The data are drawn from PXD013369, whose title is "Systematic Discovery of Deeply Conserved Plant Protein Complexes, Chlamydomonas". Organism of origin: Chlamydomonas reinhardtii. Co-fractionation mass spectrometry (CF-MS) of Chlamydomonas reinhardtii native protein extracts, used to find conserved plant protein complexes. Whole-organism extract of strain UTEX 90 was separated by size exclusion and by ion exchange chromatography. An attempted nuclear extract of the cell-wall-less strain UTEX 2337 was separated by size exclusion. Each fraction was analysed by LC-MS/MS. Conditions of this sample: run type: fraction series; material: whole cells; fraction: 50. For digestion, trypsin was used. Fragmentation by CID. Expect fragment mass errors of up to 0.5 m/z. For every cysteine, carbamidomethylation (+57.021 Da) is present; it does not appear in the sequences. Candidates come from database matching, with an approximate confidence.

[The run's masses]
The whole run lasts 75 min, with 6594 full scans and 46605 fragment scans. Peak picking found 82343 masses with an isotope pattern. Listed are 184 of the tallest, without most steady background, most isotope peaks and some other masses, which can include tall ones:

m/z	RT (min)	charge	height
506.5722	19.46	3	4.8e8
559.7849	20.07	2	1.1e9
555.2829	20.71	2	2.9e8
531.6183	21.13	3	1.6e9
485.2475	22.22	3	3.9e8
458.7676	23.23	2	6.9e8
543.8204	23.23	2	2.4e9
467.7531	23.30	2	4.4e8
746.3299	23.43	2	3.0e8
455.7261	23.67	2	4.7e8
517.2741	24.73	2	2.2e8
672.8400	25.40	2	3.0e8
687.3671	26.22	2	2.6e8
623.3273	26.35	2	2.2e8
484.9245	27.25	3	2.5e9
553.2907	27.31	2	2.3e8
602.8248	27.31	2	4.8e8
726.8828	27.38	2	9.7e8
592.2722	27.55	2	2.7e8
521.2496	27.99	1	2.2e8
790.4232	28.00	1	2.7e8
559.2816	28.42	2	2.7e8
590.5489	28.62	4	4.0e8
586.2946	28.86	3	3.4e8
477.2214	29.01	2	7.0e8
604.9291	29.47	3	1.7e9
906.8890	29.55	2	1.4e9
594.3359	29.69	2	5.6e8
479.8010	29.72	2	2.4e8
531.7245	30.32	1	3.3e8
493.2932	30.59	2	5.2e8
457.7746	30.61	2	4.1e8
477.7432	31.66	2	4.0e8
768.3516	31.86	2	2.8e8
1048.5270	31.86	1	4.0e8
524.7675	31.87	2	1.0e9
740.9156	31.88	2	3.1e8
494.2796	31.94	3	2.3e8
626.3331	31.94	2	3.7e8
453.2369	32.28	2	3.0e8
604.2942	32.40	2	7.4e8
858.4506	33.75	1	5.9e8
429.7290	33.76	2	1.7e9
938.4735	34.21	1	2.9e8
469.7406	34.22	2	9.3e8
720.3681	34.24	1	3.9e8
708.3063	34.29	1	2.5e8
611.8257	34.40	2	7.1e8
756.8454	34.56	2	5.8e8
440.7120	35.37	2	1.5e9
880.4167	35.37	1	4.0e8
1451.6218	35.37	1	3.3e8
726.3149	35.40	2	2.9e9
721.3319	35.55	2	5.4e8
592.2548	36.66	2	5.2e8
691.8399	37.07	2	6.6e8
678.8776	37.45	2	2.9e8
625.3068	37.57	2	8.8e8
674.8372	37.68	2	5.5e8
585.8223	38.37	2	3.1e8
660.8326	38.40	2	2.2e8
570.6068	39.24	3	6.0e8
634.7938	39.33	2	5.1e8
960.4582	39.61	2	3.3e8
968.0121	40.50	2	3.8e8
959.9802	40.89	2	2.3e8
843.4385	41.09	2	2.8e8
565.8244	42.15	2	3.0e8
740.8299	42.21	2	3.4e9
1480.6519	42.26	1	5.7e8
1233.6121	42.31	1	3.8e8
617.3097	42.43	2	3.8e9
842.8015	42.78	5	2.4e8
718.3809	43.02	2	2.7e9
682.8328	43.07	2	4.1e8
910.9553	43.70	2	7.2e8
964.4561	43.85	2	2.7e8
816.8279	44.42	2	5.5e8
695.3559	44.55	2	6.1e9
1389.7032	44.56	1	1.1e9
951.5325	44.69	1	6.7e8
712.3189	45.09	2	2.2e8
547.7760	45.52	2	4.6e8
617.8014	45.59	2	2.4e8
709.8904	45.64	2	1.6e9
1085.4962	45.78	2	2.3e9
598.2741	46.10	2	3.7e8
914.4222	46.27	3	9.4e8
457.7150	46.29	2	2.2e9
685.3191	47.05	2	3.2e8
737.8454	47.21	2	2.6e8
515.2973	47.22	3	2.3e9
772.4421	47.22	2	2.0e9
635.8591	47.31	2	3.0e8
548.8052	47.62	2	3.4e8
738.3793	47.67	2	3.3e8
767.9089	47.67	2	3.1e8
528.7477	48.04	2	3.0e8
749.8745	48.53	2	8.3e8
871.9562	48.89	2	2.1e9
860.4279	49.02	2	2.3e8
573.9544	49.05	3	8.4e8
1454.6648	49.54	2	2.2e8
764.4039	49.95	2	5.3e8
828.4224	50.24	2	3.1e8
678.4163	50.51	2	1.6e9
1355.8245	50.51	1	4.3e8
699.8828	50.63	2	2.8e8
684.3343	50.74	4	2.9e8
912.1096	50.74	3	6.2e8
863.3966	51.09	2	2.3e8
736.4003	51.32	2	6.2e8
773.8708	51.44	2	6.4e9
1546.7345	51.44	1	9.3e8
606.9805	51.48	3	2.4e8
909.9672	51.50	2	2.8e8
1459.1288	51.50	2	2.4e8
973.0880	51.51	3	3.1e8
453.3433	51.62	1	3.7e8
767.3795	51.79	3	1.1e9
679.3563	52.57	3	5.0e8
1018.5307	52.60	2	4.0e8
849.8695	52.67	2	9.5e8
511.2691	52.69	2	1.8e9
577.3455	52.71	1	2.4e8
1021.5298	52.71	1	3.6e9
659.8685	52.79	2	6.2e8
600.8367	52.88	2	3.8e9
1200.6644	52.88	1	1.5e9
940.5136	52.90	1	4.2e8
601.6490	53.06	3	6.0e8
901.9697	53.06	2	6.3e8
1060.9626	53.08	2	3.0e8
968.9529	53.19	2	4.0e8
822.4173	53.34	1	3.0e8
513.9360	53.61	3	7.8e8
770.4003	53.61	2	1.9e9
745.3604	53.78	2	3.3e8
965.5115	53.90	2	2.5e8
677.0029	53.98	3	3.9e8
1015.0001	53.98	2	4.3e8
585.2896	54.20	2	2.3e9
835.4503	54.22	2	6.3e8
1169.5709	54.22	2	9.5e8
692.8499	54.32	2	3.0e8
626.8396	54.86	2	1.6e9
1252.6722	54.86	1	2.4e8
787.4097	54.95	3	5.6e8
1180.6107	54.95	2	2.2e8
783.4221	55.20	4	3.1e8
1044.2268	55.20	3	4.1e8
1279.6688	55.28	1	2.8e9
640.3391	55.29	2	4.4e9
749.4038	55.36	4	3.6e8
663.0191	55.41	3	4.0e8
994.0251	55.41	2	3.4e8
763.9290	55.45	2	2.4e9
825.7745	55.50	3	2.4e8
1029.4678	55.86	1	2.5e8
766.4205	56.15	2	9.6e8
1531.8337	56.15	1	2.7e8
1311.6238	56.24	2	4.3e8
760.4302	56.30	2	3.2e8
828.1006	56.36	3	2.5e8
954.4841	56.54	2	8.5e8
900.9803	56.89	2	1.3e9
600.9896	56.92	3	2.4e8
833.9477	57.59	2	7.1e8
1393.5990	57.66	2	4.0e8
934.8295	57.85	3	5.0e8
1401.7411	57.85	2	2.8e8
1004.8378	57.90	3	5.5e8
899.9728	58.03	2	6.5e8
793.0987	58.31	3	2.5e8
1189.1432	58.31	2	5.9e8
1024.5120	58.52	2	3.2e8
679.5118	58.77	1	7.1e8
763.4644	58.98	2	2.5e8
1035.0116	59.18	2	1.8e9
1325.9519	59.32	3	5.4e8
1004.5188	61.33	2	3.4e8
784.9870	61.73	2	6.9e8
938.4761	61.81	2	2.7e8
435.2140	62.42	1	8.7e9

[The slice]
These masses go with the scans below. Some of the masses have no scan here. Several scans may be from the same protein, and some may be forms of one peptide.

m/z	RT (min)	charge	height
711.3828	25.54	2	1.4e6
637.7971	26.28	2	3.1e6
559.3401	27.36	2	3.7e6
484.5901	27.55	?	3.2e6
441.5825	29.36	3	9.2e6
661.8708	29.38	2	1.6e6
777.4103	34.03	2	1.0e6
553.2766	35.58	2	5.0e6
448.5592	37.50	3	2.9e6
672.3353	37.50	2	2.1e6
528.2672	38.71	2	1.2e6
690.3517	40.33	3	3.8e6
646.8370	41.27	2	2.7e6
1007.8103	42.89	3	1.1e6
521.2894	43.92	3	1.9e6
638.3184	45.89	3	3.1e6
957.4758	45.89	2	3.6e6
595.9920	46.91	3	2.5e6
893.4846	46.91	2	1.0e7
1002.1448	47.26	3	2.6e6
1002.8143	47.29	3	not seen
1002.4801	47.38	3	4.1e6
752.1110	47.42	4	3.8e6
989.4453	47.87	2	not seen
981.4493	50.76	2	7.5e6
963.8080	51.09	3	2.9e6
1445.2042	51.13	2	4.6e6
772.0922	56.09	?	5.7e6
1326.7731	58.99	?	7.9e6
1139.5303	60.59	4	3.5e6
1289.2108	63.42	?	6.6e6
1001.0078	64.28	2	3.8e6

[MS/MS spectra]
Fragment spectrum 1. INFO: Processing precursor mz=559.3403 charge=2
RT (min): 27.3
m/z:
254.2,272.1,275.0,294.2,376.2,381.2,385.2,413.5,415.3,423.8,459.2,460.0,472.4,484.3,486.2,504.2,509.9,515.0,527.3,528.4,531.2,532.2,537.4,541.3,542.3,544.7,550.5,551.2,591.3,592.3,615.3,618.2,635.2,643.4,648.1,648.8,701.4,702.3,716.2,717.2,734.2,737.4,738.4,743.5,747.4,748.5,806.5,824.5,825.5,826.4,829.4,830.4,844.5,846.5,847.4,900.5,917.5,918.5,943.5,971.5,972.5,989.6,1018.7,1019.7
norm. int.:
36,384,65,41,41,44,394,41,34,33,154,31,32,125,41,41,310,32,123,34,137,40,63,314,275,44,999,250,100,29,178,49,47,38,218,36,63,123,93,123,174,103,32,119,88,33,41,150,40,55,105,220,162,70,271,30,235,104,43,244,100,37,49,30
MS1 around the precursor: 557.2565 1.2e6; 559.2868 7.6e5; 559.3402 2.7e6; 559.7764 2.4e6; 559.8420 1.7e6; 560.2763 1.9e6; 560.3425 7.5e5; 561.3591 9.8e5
Sequences that fit:
1) VTAVRPLSFK 99%
Protein: Ubiquitin carboxyl-terminal hydrolase (CHLRE_02g080350v5, A0A2K3E0J5)
Fragment ions: 254.2 b3-H2O; 272.1 b3; 294.2 y2; 381.2 y3; 423.8 y7^2; 459.2 y8^2; 509.9 y9^2; 527.3 b5; 528.4 b5+i; 550.5 precursor-H2O^2; 591.3 y5; 592.3 y5+i; 737.4 b7; 738.4 b7+i; 747.4 y6; 748.5 y6+i; 806.5 b8-H2O; 824.5 b8; 825.5 b8+i; 829.4 y7-NH3; 846.5 y7; 900.5 y8-NH3; 917.5 y8; 918.5 y8+i; 943.5 a9; 971.5 b9; 972.5 b9+i

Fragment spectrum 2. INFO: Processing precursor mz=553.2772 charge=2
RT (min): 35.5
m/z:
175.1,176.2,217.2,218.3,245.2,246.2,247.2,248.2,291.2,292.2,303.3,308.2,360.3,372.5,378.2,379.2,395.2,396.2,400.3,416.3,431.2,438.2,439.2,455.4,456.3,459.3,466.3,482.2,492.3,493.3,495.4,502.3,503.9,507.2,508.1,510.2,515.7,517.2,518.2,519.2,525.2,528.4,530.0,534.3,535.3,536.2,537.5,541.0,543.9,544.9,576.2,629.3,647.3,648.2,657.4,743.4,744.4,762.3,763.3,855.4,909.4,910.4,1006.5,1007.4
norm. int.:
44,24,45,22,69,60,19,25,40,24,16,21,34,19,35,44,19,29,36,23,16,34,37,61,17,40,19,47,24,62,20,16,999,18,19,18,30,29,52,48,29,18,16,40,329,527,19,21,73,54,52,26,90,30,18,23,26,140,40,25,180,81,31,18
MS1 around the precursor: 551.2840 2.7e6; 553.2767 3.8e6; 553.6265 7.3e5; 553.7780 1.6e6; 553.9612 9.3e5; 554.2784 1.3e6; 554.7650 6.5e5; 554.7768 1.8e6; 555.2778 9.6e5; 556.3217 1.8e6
Sequences that fit:
1) VPFDACLQR 99%
Protein: Ubiquitin carboxyl-terminal hydrolase (CHLRE_02g080350v5, A0A2K3E0J5)
Fragment ions: 175.1 y1; 416.3 y3; 459.3 b4; 503.9 y8^2; 576.2 y4; 629.3 y5-H2O; 647.3 y5; 648.2 y5+i; 762.3 y6; 763.3 y6+i; 909.4 y7; 910.4 y7+i; 1006.5 y8; 1007.4 y8+i

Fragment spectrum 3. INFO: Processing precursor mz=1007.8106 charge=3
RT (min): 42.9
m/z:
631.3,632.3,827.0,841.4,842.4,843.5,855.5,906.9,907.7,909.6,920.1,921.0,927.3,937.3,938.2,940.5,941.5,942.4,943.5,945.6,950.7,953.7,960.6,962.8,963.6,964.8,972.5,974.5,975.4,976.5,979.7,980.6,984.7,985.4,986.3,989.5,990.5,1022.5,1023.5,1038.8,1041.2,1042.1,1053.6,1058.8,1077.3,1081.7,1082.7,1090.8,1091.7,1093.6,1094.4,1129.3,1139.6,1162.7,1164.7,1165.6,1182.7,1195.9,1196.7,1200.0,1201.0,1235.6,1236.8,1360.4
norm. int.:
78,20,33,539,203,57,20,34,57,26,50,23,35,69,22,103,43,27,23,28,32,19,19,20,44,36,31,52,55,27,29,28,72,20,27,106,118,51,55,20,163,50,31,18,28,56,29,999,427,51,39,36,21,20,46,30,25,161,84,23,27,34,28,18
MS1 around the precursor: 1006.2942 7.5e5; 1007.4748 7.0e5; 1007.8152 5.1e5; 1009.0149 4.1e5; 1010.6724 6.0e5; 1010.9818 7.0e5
Sequences that fit:
1) TGHVKPAEAEAAM(+15.99)EVDGEELVPLPDDER picked at isotope +1 90%
Protein: Ubiquitin carboxyl-terminal hydrolase (CHLRE_02g080350v5, A0A2K3E0J5)
Fragment ions: 631.3 y5; 632.3 y5+i; 841.4 y7; 842.4 y7+i; 940.5 y8; 941.5 y8+i; 1041.2 b20^2; 1053.6 y9; 1090.8 b21^2; 1162.7 b12; 1182.7 y10; 1195.9 b23^2

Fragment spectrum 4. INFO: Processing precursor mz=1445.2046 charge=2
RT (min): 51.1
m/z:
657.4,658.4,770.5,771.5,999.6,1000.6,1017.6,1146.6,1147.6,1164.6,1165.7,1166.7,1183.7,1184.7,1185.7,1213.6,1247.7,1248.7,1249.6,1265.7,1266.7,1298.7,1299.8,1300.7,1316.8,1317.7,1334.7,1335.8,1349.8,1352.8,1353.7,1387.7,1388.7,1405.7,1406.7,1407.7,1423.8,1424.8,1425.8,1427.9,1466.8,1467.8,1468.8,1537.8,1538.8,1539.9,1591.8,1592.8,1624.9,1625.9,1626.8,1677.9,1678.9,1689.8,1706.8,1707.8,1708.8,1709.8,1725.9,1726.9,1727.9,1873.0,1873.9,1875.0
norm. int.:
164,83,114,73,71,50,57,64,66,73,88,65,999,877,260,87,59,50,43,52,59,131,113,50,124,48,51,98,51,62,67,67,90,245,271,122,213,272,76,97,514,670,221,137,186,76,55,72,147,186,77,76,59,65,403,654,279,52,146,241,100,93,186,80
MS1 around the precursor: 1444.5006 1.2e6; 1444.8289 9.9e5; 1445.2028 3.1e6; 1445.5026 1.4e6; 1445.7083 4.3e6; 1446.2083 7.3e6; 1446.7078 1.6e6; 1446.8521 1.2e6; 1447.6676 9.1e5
Sequences that fit:
1) YGGGAAAAGGGGGLFTSAPADPSNDLPTQLAK 90%
Protein: Ubiquitin carboxyl-terminal hydrolase (CHLRE_02g080350v5, A0A2K3E0J5)
Fragment ions: 657.4 y6; 770.5 y7; 771.5 y7+i; 1017.6 b14; 1146.6 b15-H2O; 1147.6 b15-NH3; 1164.6 b15; 1165.7 y11-H2O; 1183.7 y11; 1184.7 y11+i; 1247.7 b16-H2O; 1248.7 b16-H2O+i; 1265.7 b16; 1298.7 y12; 1299.8 y12+i; 1334.7 b17-H2O; 1405.7 b18-H2O; 1423.8 b18; 1466.8 y14; 1537.8 y15; 1591.8 b20; 1624.9 y16; 1689.8 b21-NH3; 1706.8 b21; 1725.9 y17; 1873.0 y18

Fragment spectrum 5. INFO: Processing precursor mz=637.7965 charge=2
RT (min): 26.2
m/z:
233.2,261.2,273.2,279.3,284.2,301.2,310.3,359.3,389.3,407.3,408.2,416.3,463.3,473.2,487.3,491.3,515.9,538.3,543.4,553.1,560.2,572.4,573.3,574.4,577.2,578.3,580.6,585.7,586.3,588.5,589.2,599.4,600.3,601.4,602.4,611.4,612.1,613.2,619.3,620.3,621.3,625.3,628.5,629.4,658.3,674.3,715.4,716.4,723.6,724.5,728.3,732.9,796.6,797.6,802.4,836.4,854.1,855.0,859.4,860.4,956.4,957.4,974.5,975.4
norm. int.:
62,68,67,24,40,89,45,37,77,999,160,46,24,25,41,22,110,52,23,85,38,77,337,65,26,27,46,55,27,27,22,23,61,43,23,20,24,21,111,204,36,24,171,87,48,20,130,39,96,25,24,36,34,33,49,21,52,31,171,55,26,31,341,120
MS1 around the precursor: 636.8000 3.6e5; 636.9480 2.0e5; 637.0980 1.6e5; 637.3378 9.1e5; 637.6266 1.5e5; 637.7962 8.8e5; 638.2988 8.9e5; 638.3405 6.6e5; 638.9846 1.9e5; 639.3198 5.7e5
Sequences that fit:
1) NWDGSGGNGAALR 99%
Protein: Ubiquitin carboxyl-terminal hydrolase (CHLRE_02g080350v5, A0A2K3E0J5)
Fragment ions: 273.2 a2; 284.2 b2-NH3; 301.2 b2; 359.3 y3; 416.3 b3; 473.2 b4; 487.3 y5; 560.2 b5; 628.5 precursor-H2O^2; 658.3 y7; 674.3 b7; 715.4 y8; 716.4 y8+i; 802.4 y9; 859.4 y10; 860.4 y10+i; 956.4 y11-H2O; 957.4 y11-NH3; 974.5 y11; 975.4 y11+i

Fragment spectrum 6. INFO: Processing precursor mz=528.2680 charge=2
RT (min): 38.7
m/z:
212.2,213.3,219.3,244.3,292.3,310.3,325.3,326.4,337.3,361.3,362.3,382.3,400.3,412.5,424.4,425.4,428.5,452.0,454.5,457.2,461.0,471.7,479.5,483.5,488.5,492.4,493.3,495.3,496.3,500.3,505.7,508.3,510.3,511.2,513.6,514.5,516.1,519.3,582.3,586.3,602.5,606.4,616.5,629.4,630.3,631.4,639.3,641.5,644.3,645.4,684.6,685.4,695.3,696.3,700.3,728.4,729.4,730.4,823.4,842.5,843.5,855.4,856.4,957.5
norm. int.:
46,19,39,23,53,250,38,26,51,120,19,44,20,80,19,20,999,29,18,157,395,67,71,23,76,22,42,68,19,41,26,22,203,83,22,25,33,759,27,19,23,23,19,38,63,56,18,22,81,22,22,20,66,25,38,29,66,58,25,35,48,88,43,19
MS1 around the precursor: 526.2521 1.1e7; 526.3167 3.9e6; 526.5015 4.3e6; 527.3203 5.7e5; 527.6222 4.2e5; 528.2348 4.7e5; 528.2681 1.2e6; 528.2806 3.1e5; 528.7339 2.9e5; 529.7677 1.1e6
Sequences that fit:
1) ISPNPADWR 75%
2) other 25%
Protein: Ubiquitin carboxyl-terminal hydrolase (CHLRE_02g080350v5, A0A2K3E0J5), if the peptide is right
Fragment ions: 361.3 y2; 362.3 y2+i; 412.5 b4; 428.5 y7^2; 492.4 b5-NH3; 519.3 precursor-H2O^2; 644.3 y5; 645.4 y5+i; 695.3 b7; 696.3 b7+i; 855.4 y7; 856.4 y7+i

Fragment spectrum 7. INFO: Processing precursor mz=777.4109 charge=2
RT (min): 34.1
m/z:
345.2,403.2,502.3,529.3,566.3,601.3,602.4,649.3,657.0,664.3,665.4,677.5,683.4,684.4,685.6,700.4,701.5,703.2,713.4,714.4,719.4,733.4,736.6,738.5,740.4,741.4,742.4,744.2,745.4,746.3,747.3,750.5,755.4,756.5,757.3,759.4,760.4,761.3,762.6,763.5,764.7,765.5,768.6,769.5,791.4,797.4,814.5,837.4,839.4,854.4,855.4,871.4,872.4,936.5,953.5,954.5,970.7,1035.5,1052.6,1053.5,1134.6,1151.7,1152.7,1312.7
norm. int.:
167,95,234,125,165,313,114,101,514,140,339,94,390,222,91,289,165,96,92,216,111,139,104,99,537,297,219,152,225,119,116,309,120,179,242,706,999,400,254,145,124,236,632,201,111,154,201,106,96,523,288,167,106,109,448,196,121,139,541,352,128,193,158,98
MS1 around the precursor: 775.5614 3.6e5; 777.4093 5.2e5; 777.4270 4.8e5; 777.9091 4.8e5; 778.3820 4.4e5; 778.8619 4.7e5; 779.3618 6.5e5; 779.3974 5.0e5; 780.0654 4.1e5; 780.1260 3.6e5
Sequences that fit:
1) AM(+15.99)ALVVVNGPGPEQR 99%
Protein: Ubiquitin carboxyl-terminal hydrolase (CHLRE_02g080350v5, A0A2K3E0J5)
Fragment ions: 403.2 b4; 502.3 b5; 529.3 y4; 601.3 b6; 602.4 b6+i; 665.4 y6-H2O; 683.4 y6; 684.4 y6+i; 700.4 b7; 701.5 b7+i; 740.4 y7; 741.4 y7+i; 768.6 precursor-H2O^2; 797.4 b8-NH3; 814.5 b8; 837.4 y8-NH3; 854.4 y8; 855.4 y8+i; 871.4 b9; 872.4 b9+i; 936.5 y9-NH3; 953.5 y9; 954.5 y9+i; 1035.5 y10-NH3; 1052.6 y10; 1053.5 y10+i; 1134.6 y11-NH3; 1151.7 y11; 1152.7 y11+i

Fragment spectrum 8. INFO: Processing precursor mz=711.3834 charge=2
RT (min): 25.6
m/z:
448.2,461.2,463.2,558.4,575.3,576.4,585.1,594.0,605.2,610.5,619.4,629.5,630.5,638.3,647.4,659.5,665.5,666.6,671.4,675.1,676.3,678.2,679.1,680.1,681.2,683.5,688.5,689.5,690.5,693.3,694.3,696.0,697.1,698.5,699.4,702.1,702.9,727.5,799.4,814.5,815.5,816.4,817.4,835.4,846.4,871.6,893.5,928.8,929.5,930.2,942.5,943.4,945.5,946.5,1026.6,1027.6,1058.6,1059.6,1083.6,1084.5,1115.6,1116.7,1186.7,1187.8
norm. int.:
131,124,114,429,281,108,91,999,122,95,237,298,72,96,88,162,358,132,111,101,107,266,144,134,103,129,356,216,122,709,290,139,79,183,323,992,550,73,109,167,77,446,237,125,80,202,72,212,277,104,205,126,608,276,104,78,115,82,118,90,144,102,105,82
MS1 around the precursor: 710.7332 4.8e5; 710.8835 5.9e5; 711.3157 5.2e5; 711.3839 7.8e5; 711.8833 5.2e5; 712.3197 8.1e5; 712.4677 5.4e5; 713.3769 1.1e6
Sequences that fit:
1) YAAGLEQLNTGRK picked at isotope +1 99%
Protein: Ubiquitin carboxyl-terminal hydrolase (CHLRE_02g080350v5, A0A2K3E0J5)
Fragment ions: 448.2 a5; 461.2 y4; 558.4 y10^2; 575.3 y5; 576.4 y5+i; 594.0 y11^2; 605.2 b6; 688.5 y6; 702.1 precursor-H2O^2; 799.4 y7-NH3; 816.4 y7; 817.4 y7+i; 846.4 b8; 942.5 b9-H2O; 945.5 y8; 946.5 y8+i; 1058.6 y9; 1059.6 y9+i; 1115.6 y10; 1116.7 y10+i; 1186.7 y11; 1187.8 y11+i

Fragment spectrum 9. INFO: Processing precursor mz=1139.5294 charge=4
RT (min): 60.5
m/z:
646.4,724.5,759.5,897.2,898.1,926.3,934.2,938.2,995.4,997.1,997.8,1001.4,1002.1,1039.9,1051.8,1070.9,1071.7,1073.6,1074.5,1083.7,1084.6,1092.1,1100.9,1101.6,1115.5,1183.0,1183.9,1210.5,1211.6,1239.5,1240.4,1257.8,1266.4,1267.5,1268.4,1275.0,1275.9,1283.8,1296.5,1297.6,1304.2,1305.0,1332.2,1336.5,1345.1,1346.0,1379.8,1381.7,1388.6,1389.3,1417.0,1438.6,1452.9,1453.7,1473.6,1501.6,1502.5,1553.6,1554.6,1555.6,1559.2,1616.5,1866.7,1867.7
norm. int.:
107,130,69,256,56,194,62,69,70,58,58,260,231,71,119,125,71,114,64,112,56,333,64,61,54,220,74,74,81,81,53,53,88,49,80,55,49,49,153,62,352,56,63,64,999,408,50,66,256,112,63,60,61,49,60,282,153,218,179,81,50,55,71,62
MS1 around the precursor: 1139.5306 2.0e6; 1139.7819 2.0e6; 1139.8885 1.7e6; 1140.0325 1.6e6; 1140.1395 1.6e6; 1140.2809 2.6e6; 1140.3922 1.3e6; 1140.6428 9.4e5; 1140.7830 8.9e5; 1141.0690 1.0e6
Sequences that fit:
1) VYKDECMFSYDDPESPGGLYVNLATLQGFGESFLPLDHSR picked at isotope +1 40%
2) VYKDECMFSYDDPESPGGLYVN(+0.98)LATLQGFGESFLPLDHSR 35%
3) VYKDECMFSYDDPESPGGLYVNLATLQ(+0.98)GFGESFLPLDHSR 15%
Deamidation and a 13C precursor both add about 1 Da.
Protein: Ubiquitin carboxyl-terminal hydrolase (CHLRE_02g080350v5, A0A2K3E0J5)
Fragment ions, assuming the first: 724.5 y6; 897.2 y25^3; 926.3 b7 or y26^3; 934.2 b15^2; 938.2 y17^2; 1001.4 y28^3; 1002.1 b17-H2O^2; 1051.8 y19^2; 1073.6 b8; 1074.5 b8+i; 1092.1 y20-H2O^2; 1183.0 y21^2; 1210.5 y33^3; 1239.5 y22^2; 1257.8 y11; 1296.5 y24^2; 1345.1 y25^2; 1388.6 y26^2; 1438.6 b11; 1452.9 y27^2; 1501.6 y28^2; 1553.6 b12; 1554.6 b12+i; 1559.2 y29^2; 1616.5 y30^2; 1866.7 b15; 1867.7 b15+i

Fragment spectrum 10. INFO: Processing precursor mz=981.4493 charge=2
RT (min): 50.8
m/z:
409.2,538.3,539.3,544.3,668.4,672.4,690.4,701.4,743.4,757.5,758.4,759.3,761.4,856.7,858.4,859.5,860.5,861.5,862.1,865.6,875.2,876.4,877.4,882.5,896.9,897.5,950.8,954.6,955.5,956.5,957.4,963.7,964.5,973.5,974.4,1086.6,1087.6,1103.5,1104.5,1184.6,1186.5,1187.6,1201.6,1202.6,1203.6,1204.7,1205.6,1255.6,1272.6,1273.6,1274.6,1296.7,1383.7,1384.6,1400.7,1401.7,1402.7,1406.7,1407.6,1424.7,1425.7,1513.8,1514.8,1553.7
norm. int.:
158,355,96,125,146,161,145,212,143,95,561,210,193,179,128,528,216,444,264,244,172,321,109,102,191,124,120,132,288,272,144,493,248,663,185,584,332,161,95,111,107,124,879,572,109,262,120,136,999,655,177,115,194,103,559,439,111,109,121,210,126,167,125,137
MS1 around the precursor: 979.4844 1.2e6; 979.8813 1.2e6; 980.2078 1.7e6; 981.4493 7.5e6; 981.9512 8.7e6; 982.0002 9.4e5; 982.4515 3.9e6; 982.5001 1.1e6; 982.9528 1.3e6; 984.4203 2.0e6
Sequences that fit:
1) TMSELQADLNTGYEFSR 99%
Protein: Ubiquitin carboxyl-terminal hydrolase (CHLRE_02g080350v5, A0A2K3E0J5)
Fragment ions: 409.2 y3; 538.3 y4; 539.3 y4+i; 544.3 b5-H2O; 672.4 b6-H2O; 690.4 b6; 701.4 y5; 743.4 b7-H2O; 757.5 y13^2; 758.4 y6; 759.3 y6+i; 761.4 b7; 858.4 b8-H2O; 859.5 y7; 860.5 y7+i; 865.6 y15^2; 876.4 b8; 877.4 b8+i; 955.5 y8-H2O; 973.5 y8; 974.4 y8+i; 1086.6 y9; 1087.6 y9+i; 1103.5 b10; 1104.5 b10+i; 1184.6 y10-NH3; 1186.5 b11-H2O; 1187.6 b11-NH3; 1201.6 y10; 1202.6 y10+i; 1204.7 b11; 1205.6 b11+i; 1255.6 y11-NH3; 1272.6 y11; 1273.6 y11+i; 1383.7 y12-NH3; 1384.6 y12-NH3+i; 1400.7 y12; 1401.7 y12+i; 1406.7 b13-H2O; 1407.6 b13-NH3; 1424.7 b13; 1425.7 b13+i; 1513.8 y13; 1514.8 y13+i; 1553.7 b14

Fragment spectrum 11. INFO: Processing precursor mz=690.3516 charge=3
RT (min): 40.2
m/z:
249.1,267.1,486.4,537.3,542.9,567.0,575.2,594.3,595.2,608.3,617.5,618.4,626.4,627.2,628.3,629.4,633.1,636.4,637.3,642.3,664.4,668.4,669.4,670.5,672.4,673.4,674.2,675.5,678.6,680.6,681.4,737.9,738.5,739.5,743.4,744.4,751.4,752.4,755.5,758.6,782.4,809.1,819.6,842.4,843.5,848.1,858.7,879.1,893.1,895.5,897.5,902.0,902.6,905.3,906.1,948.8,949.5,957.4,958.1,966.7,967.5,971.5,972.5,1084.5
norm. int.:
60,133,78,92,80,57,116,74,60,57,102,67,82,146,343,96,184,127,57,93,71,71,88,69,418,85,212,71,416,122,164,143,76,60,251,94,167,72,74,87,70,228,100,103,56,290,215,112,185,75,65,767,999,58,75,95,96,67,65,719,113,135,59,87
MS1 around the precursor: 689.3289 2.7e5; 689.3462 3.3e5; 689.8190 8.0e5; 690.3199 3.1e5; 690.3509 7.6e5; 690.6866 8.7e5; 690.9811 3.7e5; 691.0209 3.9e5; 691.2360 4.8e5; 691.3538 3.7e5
Sequences that fit:
1) HESVTQAEALAVFEEPRR 90%
Protein: Ubiquitin carboxyl-terminal hydrolase (CHLRE_02g080350v5, A0A2K3E0J5)
Fragment ions: 249.1 b2-H2O; 267.1 b2; 594.3 y10^2; 664.4 b6-H2O; 668.4 y5-H2O; 669.4 y5-NH3; 758.6 y13^2; 809.1 y14^2; 858.7 y15^2; 893.1 y16-H2O^2; 902.0 y16^2; 966.7 y17^2

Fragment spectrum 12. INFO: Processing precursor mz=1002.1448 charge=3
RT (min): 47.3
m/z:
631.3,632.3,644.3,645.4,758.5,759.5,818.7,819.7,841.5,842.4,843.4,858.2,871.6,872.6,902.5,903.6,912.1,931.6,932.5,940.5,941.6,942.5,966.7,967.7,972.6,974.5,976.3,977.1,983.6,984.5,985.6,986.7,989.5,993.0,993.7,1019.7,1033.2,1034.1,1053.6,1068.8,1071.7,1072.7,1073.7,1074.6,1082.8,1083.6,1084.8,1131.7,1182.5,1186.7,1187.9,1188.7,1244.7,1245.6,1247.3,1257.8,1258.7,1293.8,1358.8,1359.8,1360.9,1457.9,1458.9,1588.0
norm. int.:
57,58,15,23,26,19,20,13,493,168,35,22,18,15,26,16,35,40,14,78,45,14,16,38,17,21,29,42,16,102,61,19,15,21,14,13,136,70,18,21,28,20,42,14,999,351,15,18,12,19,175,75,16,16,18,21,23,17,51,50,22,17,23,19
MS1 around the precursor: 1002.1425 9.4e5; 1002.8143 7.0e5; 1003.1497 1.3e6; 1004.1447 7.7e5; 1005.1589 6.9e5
Sequences that fit:
1) TGHVKPAEAEAAMEVDGEELVPLPDDER 90%
Protein: Ubiquitin carboxyl-terminal hydrolase (CHLRE_02g080350v5, A0A2K3E0J5)
Fragment ions: 631.3 y5; 841.5 y7; 842.4 y7+i; 912.1 b18^2; 940.5 y8; 941.6 y8+i; 993.0 y18^2; 1033.2 b20^2; 1082.8 b21^2; 1187.9 b23^2

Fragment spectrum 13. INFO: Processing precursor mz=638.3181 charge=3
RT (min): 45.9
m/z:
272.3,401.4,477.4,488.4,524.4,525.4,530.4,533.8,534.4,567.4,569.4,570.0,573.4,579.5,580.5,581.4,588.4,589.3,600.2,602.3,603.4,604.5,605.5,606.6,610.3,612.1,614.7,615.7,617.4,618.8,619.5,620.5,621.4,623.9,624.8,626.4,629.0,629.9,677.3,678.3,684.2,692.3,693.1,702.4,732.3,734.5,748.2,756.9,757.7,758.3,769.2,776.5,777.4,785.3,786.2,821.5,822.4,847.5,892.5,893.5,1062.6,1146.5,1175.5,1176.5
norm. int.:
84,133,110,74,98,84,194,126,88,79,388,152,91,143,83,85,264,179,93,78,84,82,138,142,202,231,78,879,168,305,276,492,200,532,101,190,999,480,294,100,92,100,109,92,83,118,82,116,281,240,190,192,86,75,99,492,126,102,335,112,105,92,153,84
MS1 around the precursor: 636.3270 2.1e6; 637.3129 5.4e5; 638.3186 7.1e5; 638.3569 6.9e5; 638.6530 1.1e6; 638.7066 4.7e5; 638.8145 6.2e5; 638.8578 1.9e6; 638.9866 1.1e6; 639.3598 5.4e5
Sequences that fit:
1) HESVTQAEALAVFEEPR 99%
Protein: Ubiquitin carboxyl-terminal hydrolase (CHLRE_02g080350v5, A0A2K3E0J5)
Fragment ions: 272.3 y2; 401.4 y3; 477.4 b9^2; 530.4 y4; 533.8 b10^2; 569.4 b11^2; 618.8 b12^2; 677.3 y5; 678.3 y5+i; 692.3 b13^2; 756.9 b14^2; 758.3 y6-H2O; 776.5 y6; 777.4 y6+i; 821.5 b15^2; 847.5 y7

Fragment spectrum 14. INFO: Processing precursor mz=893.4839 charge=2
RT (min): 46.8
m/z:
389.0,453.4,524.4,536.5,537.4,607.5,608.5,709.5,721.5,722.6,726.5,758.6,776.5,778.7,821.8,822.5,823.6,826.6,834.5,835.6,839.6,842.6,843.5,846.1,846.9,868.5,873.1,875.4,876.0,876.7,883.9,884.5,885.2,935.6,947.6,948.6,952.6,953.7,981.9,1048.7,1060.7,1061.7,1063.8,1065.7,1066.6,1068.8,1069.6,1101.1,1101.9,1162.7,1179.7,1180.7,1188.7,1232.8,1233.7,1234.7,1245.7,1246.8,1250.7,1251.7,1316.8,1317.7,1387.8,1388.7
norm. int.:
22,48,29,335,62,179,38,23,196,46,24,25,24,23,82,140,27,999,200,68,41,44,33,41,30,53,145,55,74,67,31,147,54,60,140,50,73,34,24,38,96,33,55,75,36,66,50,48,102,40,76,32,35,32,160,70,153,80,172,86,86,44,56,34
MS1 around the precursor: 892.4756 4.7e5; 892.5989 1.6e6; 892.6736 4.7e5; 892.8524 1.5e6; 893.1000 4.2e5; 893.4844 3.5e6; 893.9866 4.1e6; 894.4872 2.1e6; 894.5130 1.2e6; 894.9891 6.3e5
Sequences that fit:
1) QAAQAAGQLLLNAPTYR 99%
Protein: Ubiquitin carboxyl-terminal hydrolase (CHLRE_02g080350v5, A0A2K3E0J5)
Fragment ions: 453.4 b5-NH3; 524.4 b6-NH3; 536.5 y4; 537.4 y4+i; 607.5 y5; 608.5 y5+i; 709.5 b8-NH3; 721.5 y6; 722.6 y6+i; 726.5 b8; 758.6 y14^2; 822.5 b9-NH3; 823.6 b9-NH3+i; 834.5 y7; 835.6 y7+i; 839.6 b9; 884.5 precursor-H2O^2; 935.6 b10-NH3; 947.6 y8; 948.6 y8+i; 952.6 b10; 953.7 b10+i; 1048.7 b11-NH3; 1060.7 y9; 1061.7 y9+i; 1065.7 b11; 1066.6 b11+i; 1162.7 b12-NH3; 1179.7 b12; 1180.7 b12+i; 1188.7 y10; 1232.8 b13-H2O; 1233.7 b13-NH3; 1234.7 b13-NH3+i; 1245.7 y11; 1246.8 y11+i; 1250.7 b13; 1251.7 b13+i; 1316.8 y12; 1317.7 y12+i; 1387.8 y13; 1388.7 y13+i

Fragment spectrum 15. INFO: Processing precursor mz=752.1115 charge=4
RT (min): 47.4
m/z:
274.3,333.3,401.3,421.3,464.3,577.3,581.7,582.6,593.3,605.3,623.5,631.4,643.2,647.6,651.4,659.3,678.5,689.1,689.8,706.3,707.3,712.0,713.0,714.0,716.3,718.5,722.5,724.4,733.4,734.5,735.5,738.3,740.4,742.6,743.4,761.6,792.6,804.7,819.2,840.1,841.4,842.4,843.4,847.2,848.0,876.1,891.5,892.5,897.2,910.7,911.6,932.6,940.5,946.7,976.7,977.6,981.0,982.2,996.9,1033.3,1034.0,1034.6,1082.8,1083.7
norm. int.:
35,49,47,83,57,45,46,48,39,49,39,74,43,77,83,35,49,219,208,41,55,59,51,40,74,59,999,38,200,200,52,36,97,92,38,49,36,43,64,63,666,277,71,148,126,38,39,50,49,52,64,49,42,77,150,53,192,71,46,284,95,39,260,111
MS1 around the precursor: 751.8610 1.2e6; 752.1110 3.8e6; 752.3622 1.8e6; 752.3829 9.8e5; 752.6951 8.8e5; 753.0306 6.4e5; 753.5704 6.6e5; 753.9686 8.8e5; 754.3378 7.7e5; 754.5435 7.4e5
Sequences that fit:
1) TGHVKPAEAEAAMEVDGEELVPLPDDER picked at isotope +1 90%
Protein: Ubiquitin carboxyl-terminal hydrolase (CHLRE_02g080350v5, A0A2K3E0J5)
Fragment ions: 401.3 y3-H2O; 421.3 y7^2; 651.4 b19^3; 689.1 b20^3; 712.0 b14^2; 722.5 b21^3; 742.6 y13^2; 761.6 b15^2; 841.4 y7; 842.4 y7+i; 847.2 b17^2 or y15-H2O^2; 891.5 b9; 940.5 y8; 976.7 b19^2; 1033.3 b20^2; 1082.8 b21^2

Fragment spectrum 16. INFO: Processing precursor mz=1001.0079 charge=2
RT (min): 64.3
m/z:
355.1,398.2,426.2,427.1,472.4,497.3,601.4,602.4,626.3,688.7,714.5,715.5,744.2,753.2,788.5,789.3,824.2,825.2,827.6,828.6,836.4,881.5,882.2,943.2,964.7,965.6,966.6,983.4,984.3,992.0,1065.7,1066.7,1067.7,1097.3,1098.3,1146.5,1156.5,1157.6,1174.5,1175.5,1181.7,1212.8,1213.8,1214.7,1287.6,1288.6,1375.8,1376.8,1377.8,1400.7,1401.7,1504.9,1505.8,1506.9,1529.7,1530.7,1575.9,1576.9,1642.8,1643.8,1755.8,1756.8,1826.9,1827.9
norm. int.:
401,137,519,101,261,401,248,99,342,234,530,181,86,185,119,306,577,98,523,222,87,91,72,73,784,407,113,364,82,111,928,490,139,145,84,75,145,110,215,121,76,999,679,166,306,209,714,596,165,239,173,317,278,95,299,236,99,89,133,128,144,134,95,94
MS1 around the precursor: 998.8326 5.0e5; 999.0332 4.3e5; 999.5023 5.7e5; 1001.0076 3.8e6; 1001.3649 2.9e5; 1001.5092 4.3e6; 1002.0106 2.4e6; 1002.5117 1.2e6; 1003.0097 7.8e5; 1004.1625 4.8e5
Sequences that fit:
1) (-17.03)-QQDAAEYFTHLLELIAR 99%
Protein: Ubiquitin carboxyl-terminal hydrolase (CHLRE_02g080350v5, A0A2K3E0J5)
Fragment ions: 355.1 b3; 398.2 a4; 426.2 b4; 427.1 b4+i; 472.4 y4; 497.3 b5; 601.4 y5; 602.4 y5+i; 626.3 b6; 688.7 y11^2; 714.5 y6; 715.5 y6+i; 744.2 y12-H2O^2; 753.2 y12^2; 788.5 y13^2; 789.3 b7; 824.2 y14^2; 827.6 y7; 828.6 y7+i; 881.5 y15^2; 964.7 y8; 965.6 y8+i; 992.0 precursor-H2O^2; 1065.7 y9; 1066.7 y9+i; 1146.5 a10; 1156.5 b10-H2O; 1157.6 b10-H2O+i; 1174.5 b10; 1175.5 b10+i; 1212.8 y10; 1213.8 y10+i; 1287.6 b11; 1288.6 b11+i; 1375.8 y11; 1376.8 y11+i; 1400.7 b12; 1401.7 b12+i; 1504.9 y12; 1505.8 y12+i; 1529.7 b13; 1530.7 b13+i; 1575.9 y13; 1576.9 y13+i; 1642.8 b14; 1643.8 b14+i; 1755.8 b15; 1756.8 b15+i; 1826.9 b16; 1827.9 b16+i

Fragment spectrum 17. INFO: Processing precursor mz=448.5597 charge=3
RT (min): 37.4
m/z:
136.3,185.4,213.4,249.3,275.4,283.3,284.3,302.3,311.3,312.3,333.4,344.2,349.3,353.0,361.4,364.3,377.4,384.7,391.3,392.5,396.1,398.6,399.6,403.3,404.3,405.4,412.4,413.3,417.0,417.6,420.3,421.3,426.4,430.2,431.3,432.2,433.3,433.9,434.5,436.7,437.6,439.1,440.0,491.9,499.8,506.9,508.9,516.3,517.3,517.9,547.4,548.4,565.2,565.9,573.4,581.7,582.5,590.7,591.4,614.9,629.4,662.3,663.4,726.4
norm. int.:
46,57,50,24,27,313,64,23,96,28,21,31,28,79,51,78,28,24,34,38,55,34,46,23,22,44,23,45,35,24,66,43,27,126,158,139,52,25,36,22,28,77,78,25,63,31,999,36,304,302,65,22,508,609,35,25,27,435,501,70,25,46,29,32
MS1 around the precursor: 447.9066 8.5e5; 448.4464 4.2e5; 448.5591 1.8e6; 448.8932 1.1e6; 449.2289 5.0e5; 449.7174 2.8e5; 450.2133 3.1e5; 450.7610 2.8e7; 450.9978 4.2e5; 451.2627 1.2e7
Sequences that fit:
1) YFQDKDWTLK 99%
Protein: Ubiquitin carboxyl-terminal hydrolase (CHLRE_02g080350v5, A0A2K3E0J5)
Fragment ions: 283.3 a2; 311.3 b2; 361.4 y3; 517.3 y8^2; 547.4 y4; 548.4 y4+i; 590.7 y9^2

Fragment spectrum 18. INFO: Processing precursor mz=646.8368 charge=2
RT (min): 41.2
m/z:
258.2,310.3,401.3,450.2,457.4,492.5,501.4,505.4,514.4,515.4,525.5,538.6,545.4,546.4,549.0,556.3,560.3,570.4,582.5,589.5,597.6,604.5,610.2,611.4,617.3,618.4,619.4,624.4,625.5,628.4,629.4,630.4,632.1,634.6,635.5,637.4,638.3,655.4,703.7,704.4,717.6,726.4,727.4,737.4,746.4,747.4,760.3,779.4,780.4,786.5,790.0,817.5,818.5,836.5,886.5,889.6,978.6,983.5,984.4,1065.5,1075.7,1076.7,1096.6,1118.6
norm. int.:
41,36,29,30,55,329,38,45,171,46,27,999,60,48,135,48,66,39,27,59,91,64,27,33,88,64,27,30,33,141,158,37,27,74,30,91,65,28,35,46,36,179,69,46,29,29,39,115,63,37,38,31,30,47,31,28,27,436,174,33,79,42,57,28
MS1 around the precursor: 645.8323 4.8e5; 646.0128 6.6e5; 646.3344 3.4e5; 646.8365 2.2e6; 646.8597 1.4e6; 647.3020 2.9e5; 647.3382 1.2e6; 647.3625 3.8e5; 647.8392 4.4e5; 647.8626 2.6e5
Sequences that fit:
1) VPLPCPDLPER 99%
Protein: Ubiquitin carboxyl-terminal hydrolase (CHLRE_02g080350v5, A0A2K3E0J5)
Fragment ions: 310.3 b3; 401.3 y3; 492.5 y8^2; 514.4 y4; 515.4 y4+i; 549.0 y9^2; 597.6 y10^2; 611.4 y5-H2O; 629.4 y5; 630.4 y5+i; 726.4 y6; 727.4 y6+i; 779.4 b7; 780.4 b7+i; 886.5 y7; 983.5 y8; 984.4 y8+i; 1096.6 y9; 1118.6 b10

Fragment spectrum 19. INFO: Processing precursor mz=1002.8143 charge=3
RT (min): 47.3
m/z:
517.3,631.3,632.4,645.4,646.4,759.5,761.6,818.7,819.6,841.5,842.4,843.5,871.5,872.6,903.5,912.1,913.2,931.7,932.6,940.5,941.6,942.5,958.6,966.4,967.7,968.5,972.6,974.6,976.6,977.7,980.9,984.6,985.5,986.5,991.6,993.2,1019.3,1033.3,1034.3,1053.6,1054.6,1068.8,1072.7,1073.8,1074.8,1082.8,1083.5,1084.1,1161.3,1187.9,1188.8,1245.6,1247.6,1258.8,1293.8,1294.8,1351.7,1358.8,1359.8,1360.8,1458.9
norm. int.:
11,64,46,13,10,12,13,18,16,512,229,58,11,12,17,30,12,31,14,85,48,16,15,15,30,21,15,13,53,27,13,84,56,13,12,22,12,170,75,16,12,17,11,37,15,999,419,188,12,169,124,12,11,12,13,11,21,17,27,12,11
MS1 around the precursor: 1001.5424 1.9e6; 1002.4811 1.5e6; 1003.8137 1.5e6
Sequences that fit:
1) TGHVKPAEAEAAMEVDGEELVPLPDDER picked at isotope +2 90%
Protein: Ubiquitin carboxyl-terminal hydrolase (CHLRE_02g080350v5, A0A2K3E0J5)
Fragment ions: 631.3 y5; 841.5 y7; 842.4 y7+i; 912.1 b18^2; 940.5 y8; 941.6 y8+i; 967.7 b19-H2O^2; 976.6 b19^2; 993.2 y18^2; 1033.3 b20^2; 1082.8 b21^2; 1084.1 y20-H2O^2; 1187.9 b23^2

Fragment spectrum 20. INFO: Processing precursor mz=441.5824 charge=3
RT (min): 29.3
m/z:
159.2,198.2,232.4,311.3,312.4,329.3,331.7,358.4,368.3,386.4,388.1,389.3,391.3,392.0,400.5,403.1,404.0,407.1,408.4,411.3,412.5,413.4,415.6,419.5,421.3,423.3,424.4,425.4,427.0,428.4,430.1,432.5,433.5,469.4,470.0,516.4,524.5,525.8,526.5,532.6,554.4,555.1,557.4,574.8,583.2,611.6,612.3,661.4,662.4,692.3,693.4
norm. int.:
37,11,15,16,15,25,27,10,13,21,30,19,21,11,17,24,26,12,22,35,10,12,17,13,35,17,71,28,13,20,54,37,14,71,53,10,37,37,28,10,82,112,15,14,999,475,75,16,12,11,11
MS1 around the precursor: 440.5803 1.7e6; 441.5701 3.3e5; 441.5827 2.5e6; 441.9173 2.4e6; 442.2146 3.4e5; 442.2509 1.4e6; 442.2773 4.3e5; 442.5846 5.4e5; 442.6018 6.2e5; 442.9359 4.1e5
Sequences that fit:
1) TGGGLYLHLVHR 99%
Protein: Ubiquitin carboxyl-terminal hydrolase (CHLRE_02g080350v5, A0A2K3E0J5)
Fragment ions: 159.2 b2; 386.4 b5; 388.1 y6^2; 411.3 y3; 412.5 y3+i; 469.4 y7^2; 524.5 y4; 554.4 y9^2; 583.2 y10^2; 611.6 y11^2

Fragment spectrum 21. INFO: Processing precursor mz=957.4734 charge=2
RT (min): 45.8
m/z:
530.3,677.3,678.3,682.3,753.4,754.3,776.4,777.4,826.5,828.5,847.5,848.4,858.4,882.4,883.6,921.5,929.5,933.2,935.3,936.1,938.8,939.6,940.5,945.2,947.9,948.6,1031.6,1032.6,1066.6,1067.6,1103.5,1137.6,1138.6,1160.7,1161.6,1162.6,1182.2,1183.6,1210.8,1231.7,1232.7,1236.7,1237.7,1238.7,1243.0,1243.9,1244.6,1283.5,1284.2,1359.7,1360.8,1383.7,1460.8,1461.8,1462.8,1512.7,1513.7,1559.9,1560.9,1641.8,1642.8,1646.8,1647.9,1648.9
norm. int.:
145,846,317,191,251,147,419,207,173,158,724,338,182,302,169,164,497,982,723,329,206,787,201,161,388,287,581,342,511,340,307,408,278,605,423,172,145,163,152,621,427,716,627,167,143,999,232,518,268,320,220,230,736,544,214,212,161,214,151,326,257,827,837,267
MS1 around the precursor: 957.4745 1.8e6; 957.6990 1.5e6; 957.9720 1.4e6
Sequences that fit:
1) HESVTQAEALAVFEEPR picked at isotope +1 99%
Protein: Ubiquitin carboxyl-terminal hydrolase (CHLRE_02g080350v5, A0A2K3E0J5)
Fragment ions: 530.3 y4; 677.3 y5; 678.3 y5+i; 682.3 b6; 753.4 b7; 754.3 b7+i; 776.4 y6; 777.4 y6+i; 847.5 y7; 848.4 y7+i; 882.4 b8; 883.6 b8+i; 947.9 precursor-H2O^2; 1031.6 y9; 1032.6 y9+i; 1066.6 b10; 1067.6 b10+i; 1137.6 b11; 1138.6 b11+i; 1160.7 y10; 1161.6 y10+i; 1231.7 y11; 1232.7 y11+i; 1236.7 b12; 1237.7 b12+i; 1359.7 y12; 1360.8 y12+i; 1383.7 b13; 1460.8 y13; 1461.8 y13+i; 1512.7 b14; 1513.7 b14+i; 1559.9 y14; 1560.9 y14+i; 1641.8 b15; 1642.8 b15+i; 1646.8 y15; 1647.9 y15+i

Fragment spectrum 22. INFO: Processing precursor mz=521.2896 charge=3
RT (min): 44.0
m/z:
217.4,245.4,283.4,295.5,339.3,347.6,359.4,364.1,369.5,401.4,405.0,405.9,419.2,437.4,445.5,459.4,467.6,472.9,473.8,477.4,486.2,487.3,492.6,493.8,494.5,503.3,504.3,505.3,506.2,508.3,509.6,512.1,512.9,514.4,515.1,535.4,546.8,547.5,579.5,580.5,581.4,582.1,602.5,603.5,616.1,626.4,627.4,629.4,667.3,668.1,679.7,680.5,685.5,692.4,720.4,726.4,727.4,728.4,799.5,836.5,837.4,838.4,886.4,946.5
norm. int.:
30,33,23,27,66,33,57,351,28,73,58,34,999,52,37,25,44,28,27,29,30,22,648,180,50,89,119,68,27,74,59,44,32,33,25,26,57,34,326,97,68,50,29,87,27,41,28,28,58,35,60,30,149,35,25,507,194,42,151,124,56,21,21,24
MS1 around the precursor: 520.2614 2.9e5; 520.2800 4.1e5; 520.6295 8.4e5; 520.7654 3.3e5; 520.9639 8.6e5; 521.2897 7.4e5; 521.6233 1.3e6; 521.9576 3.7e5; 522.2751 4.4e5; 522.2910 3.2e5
Compared with scan 18, this peptide measures about 269.19 Da heavier. Shared peaks include that scan's y4, y5, y6, y7 and y8^2. Moved by the same mass: scan 18's b3 to 579.5 (b5 here).
Sequences that fit:
1) LRVPLPCPDLPER 99%
Protein: Ubiquitin carboxyl-terminal hydrolase (CHLRE_02g080350v5, A0A2K3E0J5)
Fragment ions: 364.1 y6^2; 419.2 b7^2; 492.6 y8^2; 514.4 y4; 579.5 b5; 580.5 b5+i; 629.4 y5; 685.5 b12-H2O^2; 726.4 y6; 727.4 y6+i; 836.5 b7; 837.4 b7+i; 886.4 y7

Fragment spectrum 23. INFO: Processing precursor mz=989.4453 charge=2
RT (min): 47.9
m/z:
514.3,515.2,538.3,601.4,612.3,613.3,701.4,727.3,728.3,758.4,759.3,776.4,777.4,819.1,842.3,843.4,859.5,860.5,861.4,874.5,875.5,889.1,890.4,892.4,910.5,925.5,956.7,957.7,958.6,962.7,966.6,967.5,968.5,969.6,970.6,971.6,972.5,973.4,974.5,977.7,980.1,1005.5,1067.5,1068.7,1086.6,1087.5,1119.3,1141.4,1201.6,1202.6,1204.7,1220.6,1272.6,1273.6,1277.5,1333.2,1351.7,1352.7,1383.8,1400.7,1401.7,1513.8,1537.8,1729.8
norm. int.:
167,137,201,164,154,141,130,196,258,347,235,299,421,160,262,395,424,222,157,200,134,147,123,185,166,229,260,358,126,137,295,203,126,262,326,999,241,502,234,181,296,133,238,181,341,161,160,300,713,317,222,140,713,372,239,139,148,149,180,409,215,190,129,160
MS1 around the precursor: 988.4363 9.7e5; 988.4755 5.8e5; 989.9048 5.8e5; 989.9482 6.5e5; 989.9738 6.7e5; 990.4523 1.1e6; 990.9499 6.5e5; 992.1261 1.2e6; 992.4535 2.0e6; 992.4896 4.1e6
Against scan 10, the neutral mass is about 15.99 Da heavier. Shared peaks include scan 10's y6, y7, y8, y9, y10, y11, y12 and y13. Moved by the same mass: scan 10's b7 to 777.4, b8 to 892.4, b11 to 1220.6.
Sequences that fit:
1) TM(+15.99)SELQADLNTGYEFSR 99%
Protein: Ubiquitin carboxyl-terminal hydrolase (CHLRE_02g080350v5, A0A2K3E0J5)
Fragment ions: 538.3 y4; 601.4 y10^2; 701.4 y5; 758.4 y6; 777.4 b7; 842.3 y7-NH3; 859.5 y7; 860.5 y7+i; 892.4 b8; 973.4 y8; 974.5 y8+i; 1005.5 b9; 1086.6 y9; 1087.5 y9+i; 1201.6 y10; 1202.6 y10+i; 1220.6 b11; 1272.6 y11; 1273.6 y11+i; 1277.5 b12; 1400.7 y12; 1401.7 y12+i; 1513.8 y13; 1729.8 y15

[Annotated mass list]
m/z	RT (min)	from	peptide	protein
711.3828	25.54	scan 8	YAAGLEQLNTGRK picked at isotope +1	Ubiquitin carboxyl-terminal hydrolase (A0A2K3E0J5)
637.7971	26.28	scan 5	NWDGSGGNGAALR	Ubiquitin carboxyl-terminal hydrolase (A0A2K3E0J5)
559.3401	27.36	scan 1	VTAVRPLSFK	Ubiquitin carboxyl-terminal hydrolase (A0A2K3E0J5)
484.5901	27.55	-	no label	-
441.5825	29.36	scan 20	TGGGLYLHLVHR	Ubiquitin carboxyl-terminal hydrolase (A0A2K3E0J5)
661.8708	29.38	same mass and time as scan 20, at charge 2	TGGGLYLHLVHR	Ubiquitin carboxyl-terminal hydrolase (A0A2K3E0J5)
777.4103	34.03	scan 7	AM(+15.99)ALVVVNGPGPEQR	Ubiquitin carboxyl-terminal hydrolase (A0A2K3E0J5)
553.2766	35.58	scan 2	VPFDACLQR	Ubiquitin carboxyl-terminal hydrolase (A0A2K3E0J5)
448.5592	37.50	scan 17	YFQDKDWTLK	Ubiquitin carboxyl-terminal hydrolase (A0A2K3E0J5)
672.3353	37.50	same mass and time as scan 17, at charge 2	YFQDKDWTLK	Ubiquitin carboxyl-terminal hydrolase (A0A2K3E0J5)
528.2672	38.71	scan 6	ISPNPADWR (uncertain)	Ubiquitin carboxyl-terminal hydrolase (A0A2K3E0J5), if the peptide is right
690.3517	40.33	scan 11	HESVTQAEALAVFEEPRR	Ubiquitin carboxyl-terminal hydrolase (A0A2K3E0J5)
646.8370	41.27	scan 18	VPLPCPDLPER	Ubiquitin carboxyl-terminal hydrolase (A0A2K3E0J5)
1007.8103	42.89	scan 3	TGHVKPAEAEAAM(+15.99)EVDGEELVPLPDDER picked at isotope +1	Ubiquitin carboxyl-terminal hydrolase (A0A2K3E0J5)
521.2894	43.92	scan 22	LRVPLPCPDLPER	Ubiquitin carboxyl-terminal hydrolase (A0A2K3E0J5)
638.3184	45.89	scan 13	HESVTQAEALAVFEEPR	Ubiquitin carboxyl-terminal hydrolase (A0A2K3E0J5)
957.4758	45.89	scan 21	HESVTQAEALAVFEEPR picked at isotope +1	Ubiquitin carboxyl-terminal hydrolase (A0A2K3E0J5)
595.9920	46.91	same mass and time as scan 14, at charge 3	QAAQAAGQLLLNAPTYR	Ubiquitin carboxyl-terminal hydrolase (A0A2K3E0J5)
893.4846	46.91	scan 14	QAAQAAGQLLLNAPTYR	Ubiquitin carboxyl-terminal hydrolase (A0A2K3E0J5)
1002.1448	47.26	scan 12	TGHVKPAEAEAAMEVDGEELVPLPDDER	Ubiquitin carboxyl-terminal hydrolase (A0A2K3E0J5)
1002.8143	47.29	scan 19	TGHVKPAEAEAAMEVDGEELVPLPDDER picked at isotope +2	Ubiquitin carboxyl-terminal hydrolase (A0A2K3E0J5)
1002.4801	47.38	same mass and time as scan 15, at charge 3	TGHVKPAEAEAAMEVDGEELVPLPDDER picked at isotope +1	Ubiquitin carboxyl-terminal hydrolase (A0A2K3E0J5)
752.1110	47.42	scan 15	TGHVKPAEAEAAMEVDGEELVPLPDDER picked at isotope +1	Ubiquitin carboxyl-terminal hydrolase (A0A2K3E0J5)
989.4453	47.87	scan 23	TM(+15.99)SELQADLNTGYEFSR	Ubiquitin carboxyl-terminal hydrolase (A0A2K3E0J5)
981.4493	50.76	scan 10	TMSELQADLNTGYEFSR	Ubiquitin carboxyl-terminal hydrolase (A0A2K3E0J5)
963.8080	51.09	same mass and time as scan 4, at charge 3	YGGGAAAAGGGGGLFTSAPADPSNDLPTQLAK	Ubiquitin carboxyl-terminal hydrolase (A0A2K3E0J5)
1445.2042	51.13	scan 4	YGGGAAAAGGGGGLFTSAPADPSNDLPTQLAK	Ubiquitin carboxyl-terminal hydrolase (A0A2K3E0J5)
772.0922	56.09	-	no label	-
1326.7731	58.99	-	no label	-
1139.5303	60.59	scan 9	VYKDECMFSYDDPESPGGLYVNLATLQGFGESFLPLDHSR picked at isotope +1 (uncertain)	Ubiquitin carboxyl-terminal hydrolase (A0A2K3E0J5)
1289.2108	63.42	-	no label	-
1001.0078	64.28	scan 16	(-17.03)-QQDAAEYFTHLLELIAR	Ubiquitin carboxyl-terminal hydrolase (A0A2K3E0J5)

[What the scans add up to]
- Scans 1, 2, 3, 4, 5, 7, 8, 9, 10, 11, 12, 13, 14, 15, 16, 17, 18, 19, 20, 21, 22 and 23: 17 peptides of Ubiquitin carboxyl-terminal hydrolase (CHLRE_02g080350v5, A0A2K3E0J5). These scans cover residues 28-79, 93-109, 113-140, 151-168, 172-184, 218-230, 291-307, 352-383, 393-430, 445-461, 602-610 and 652-661 of its 945 residues. Scan 6 may belong here too.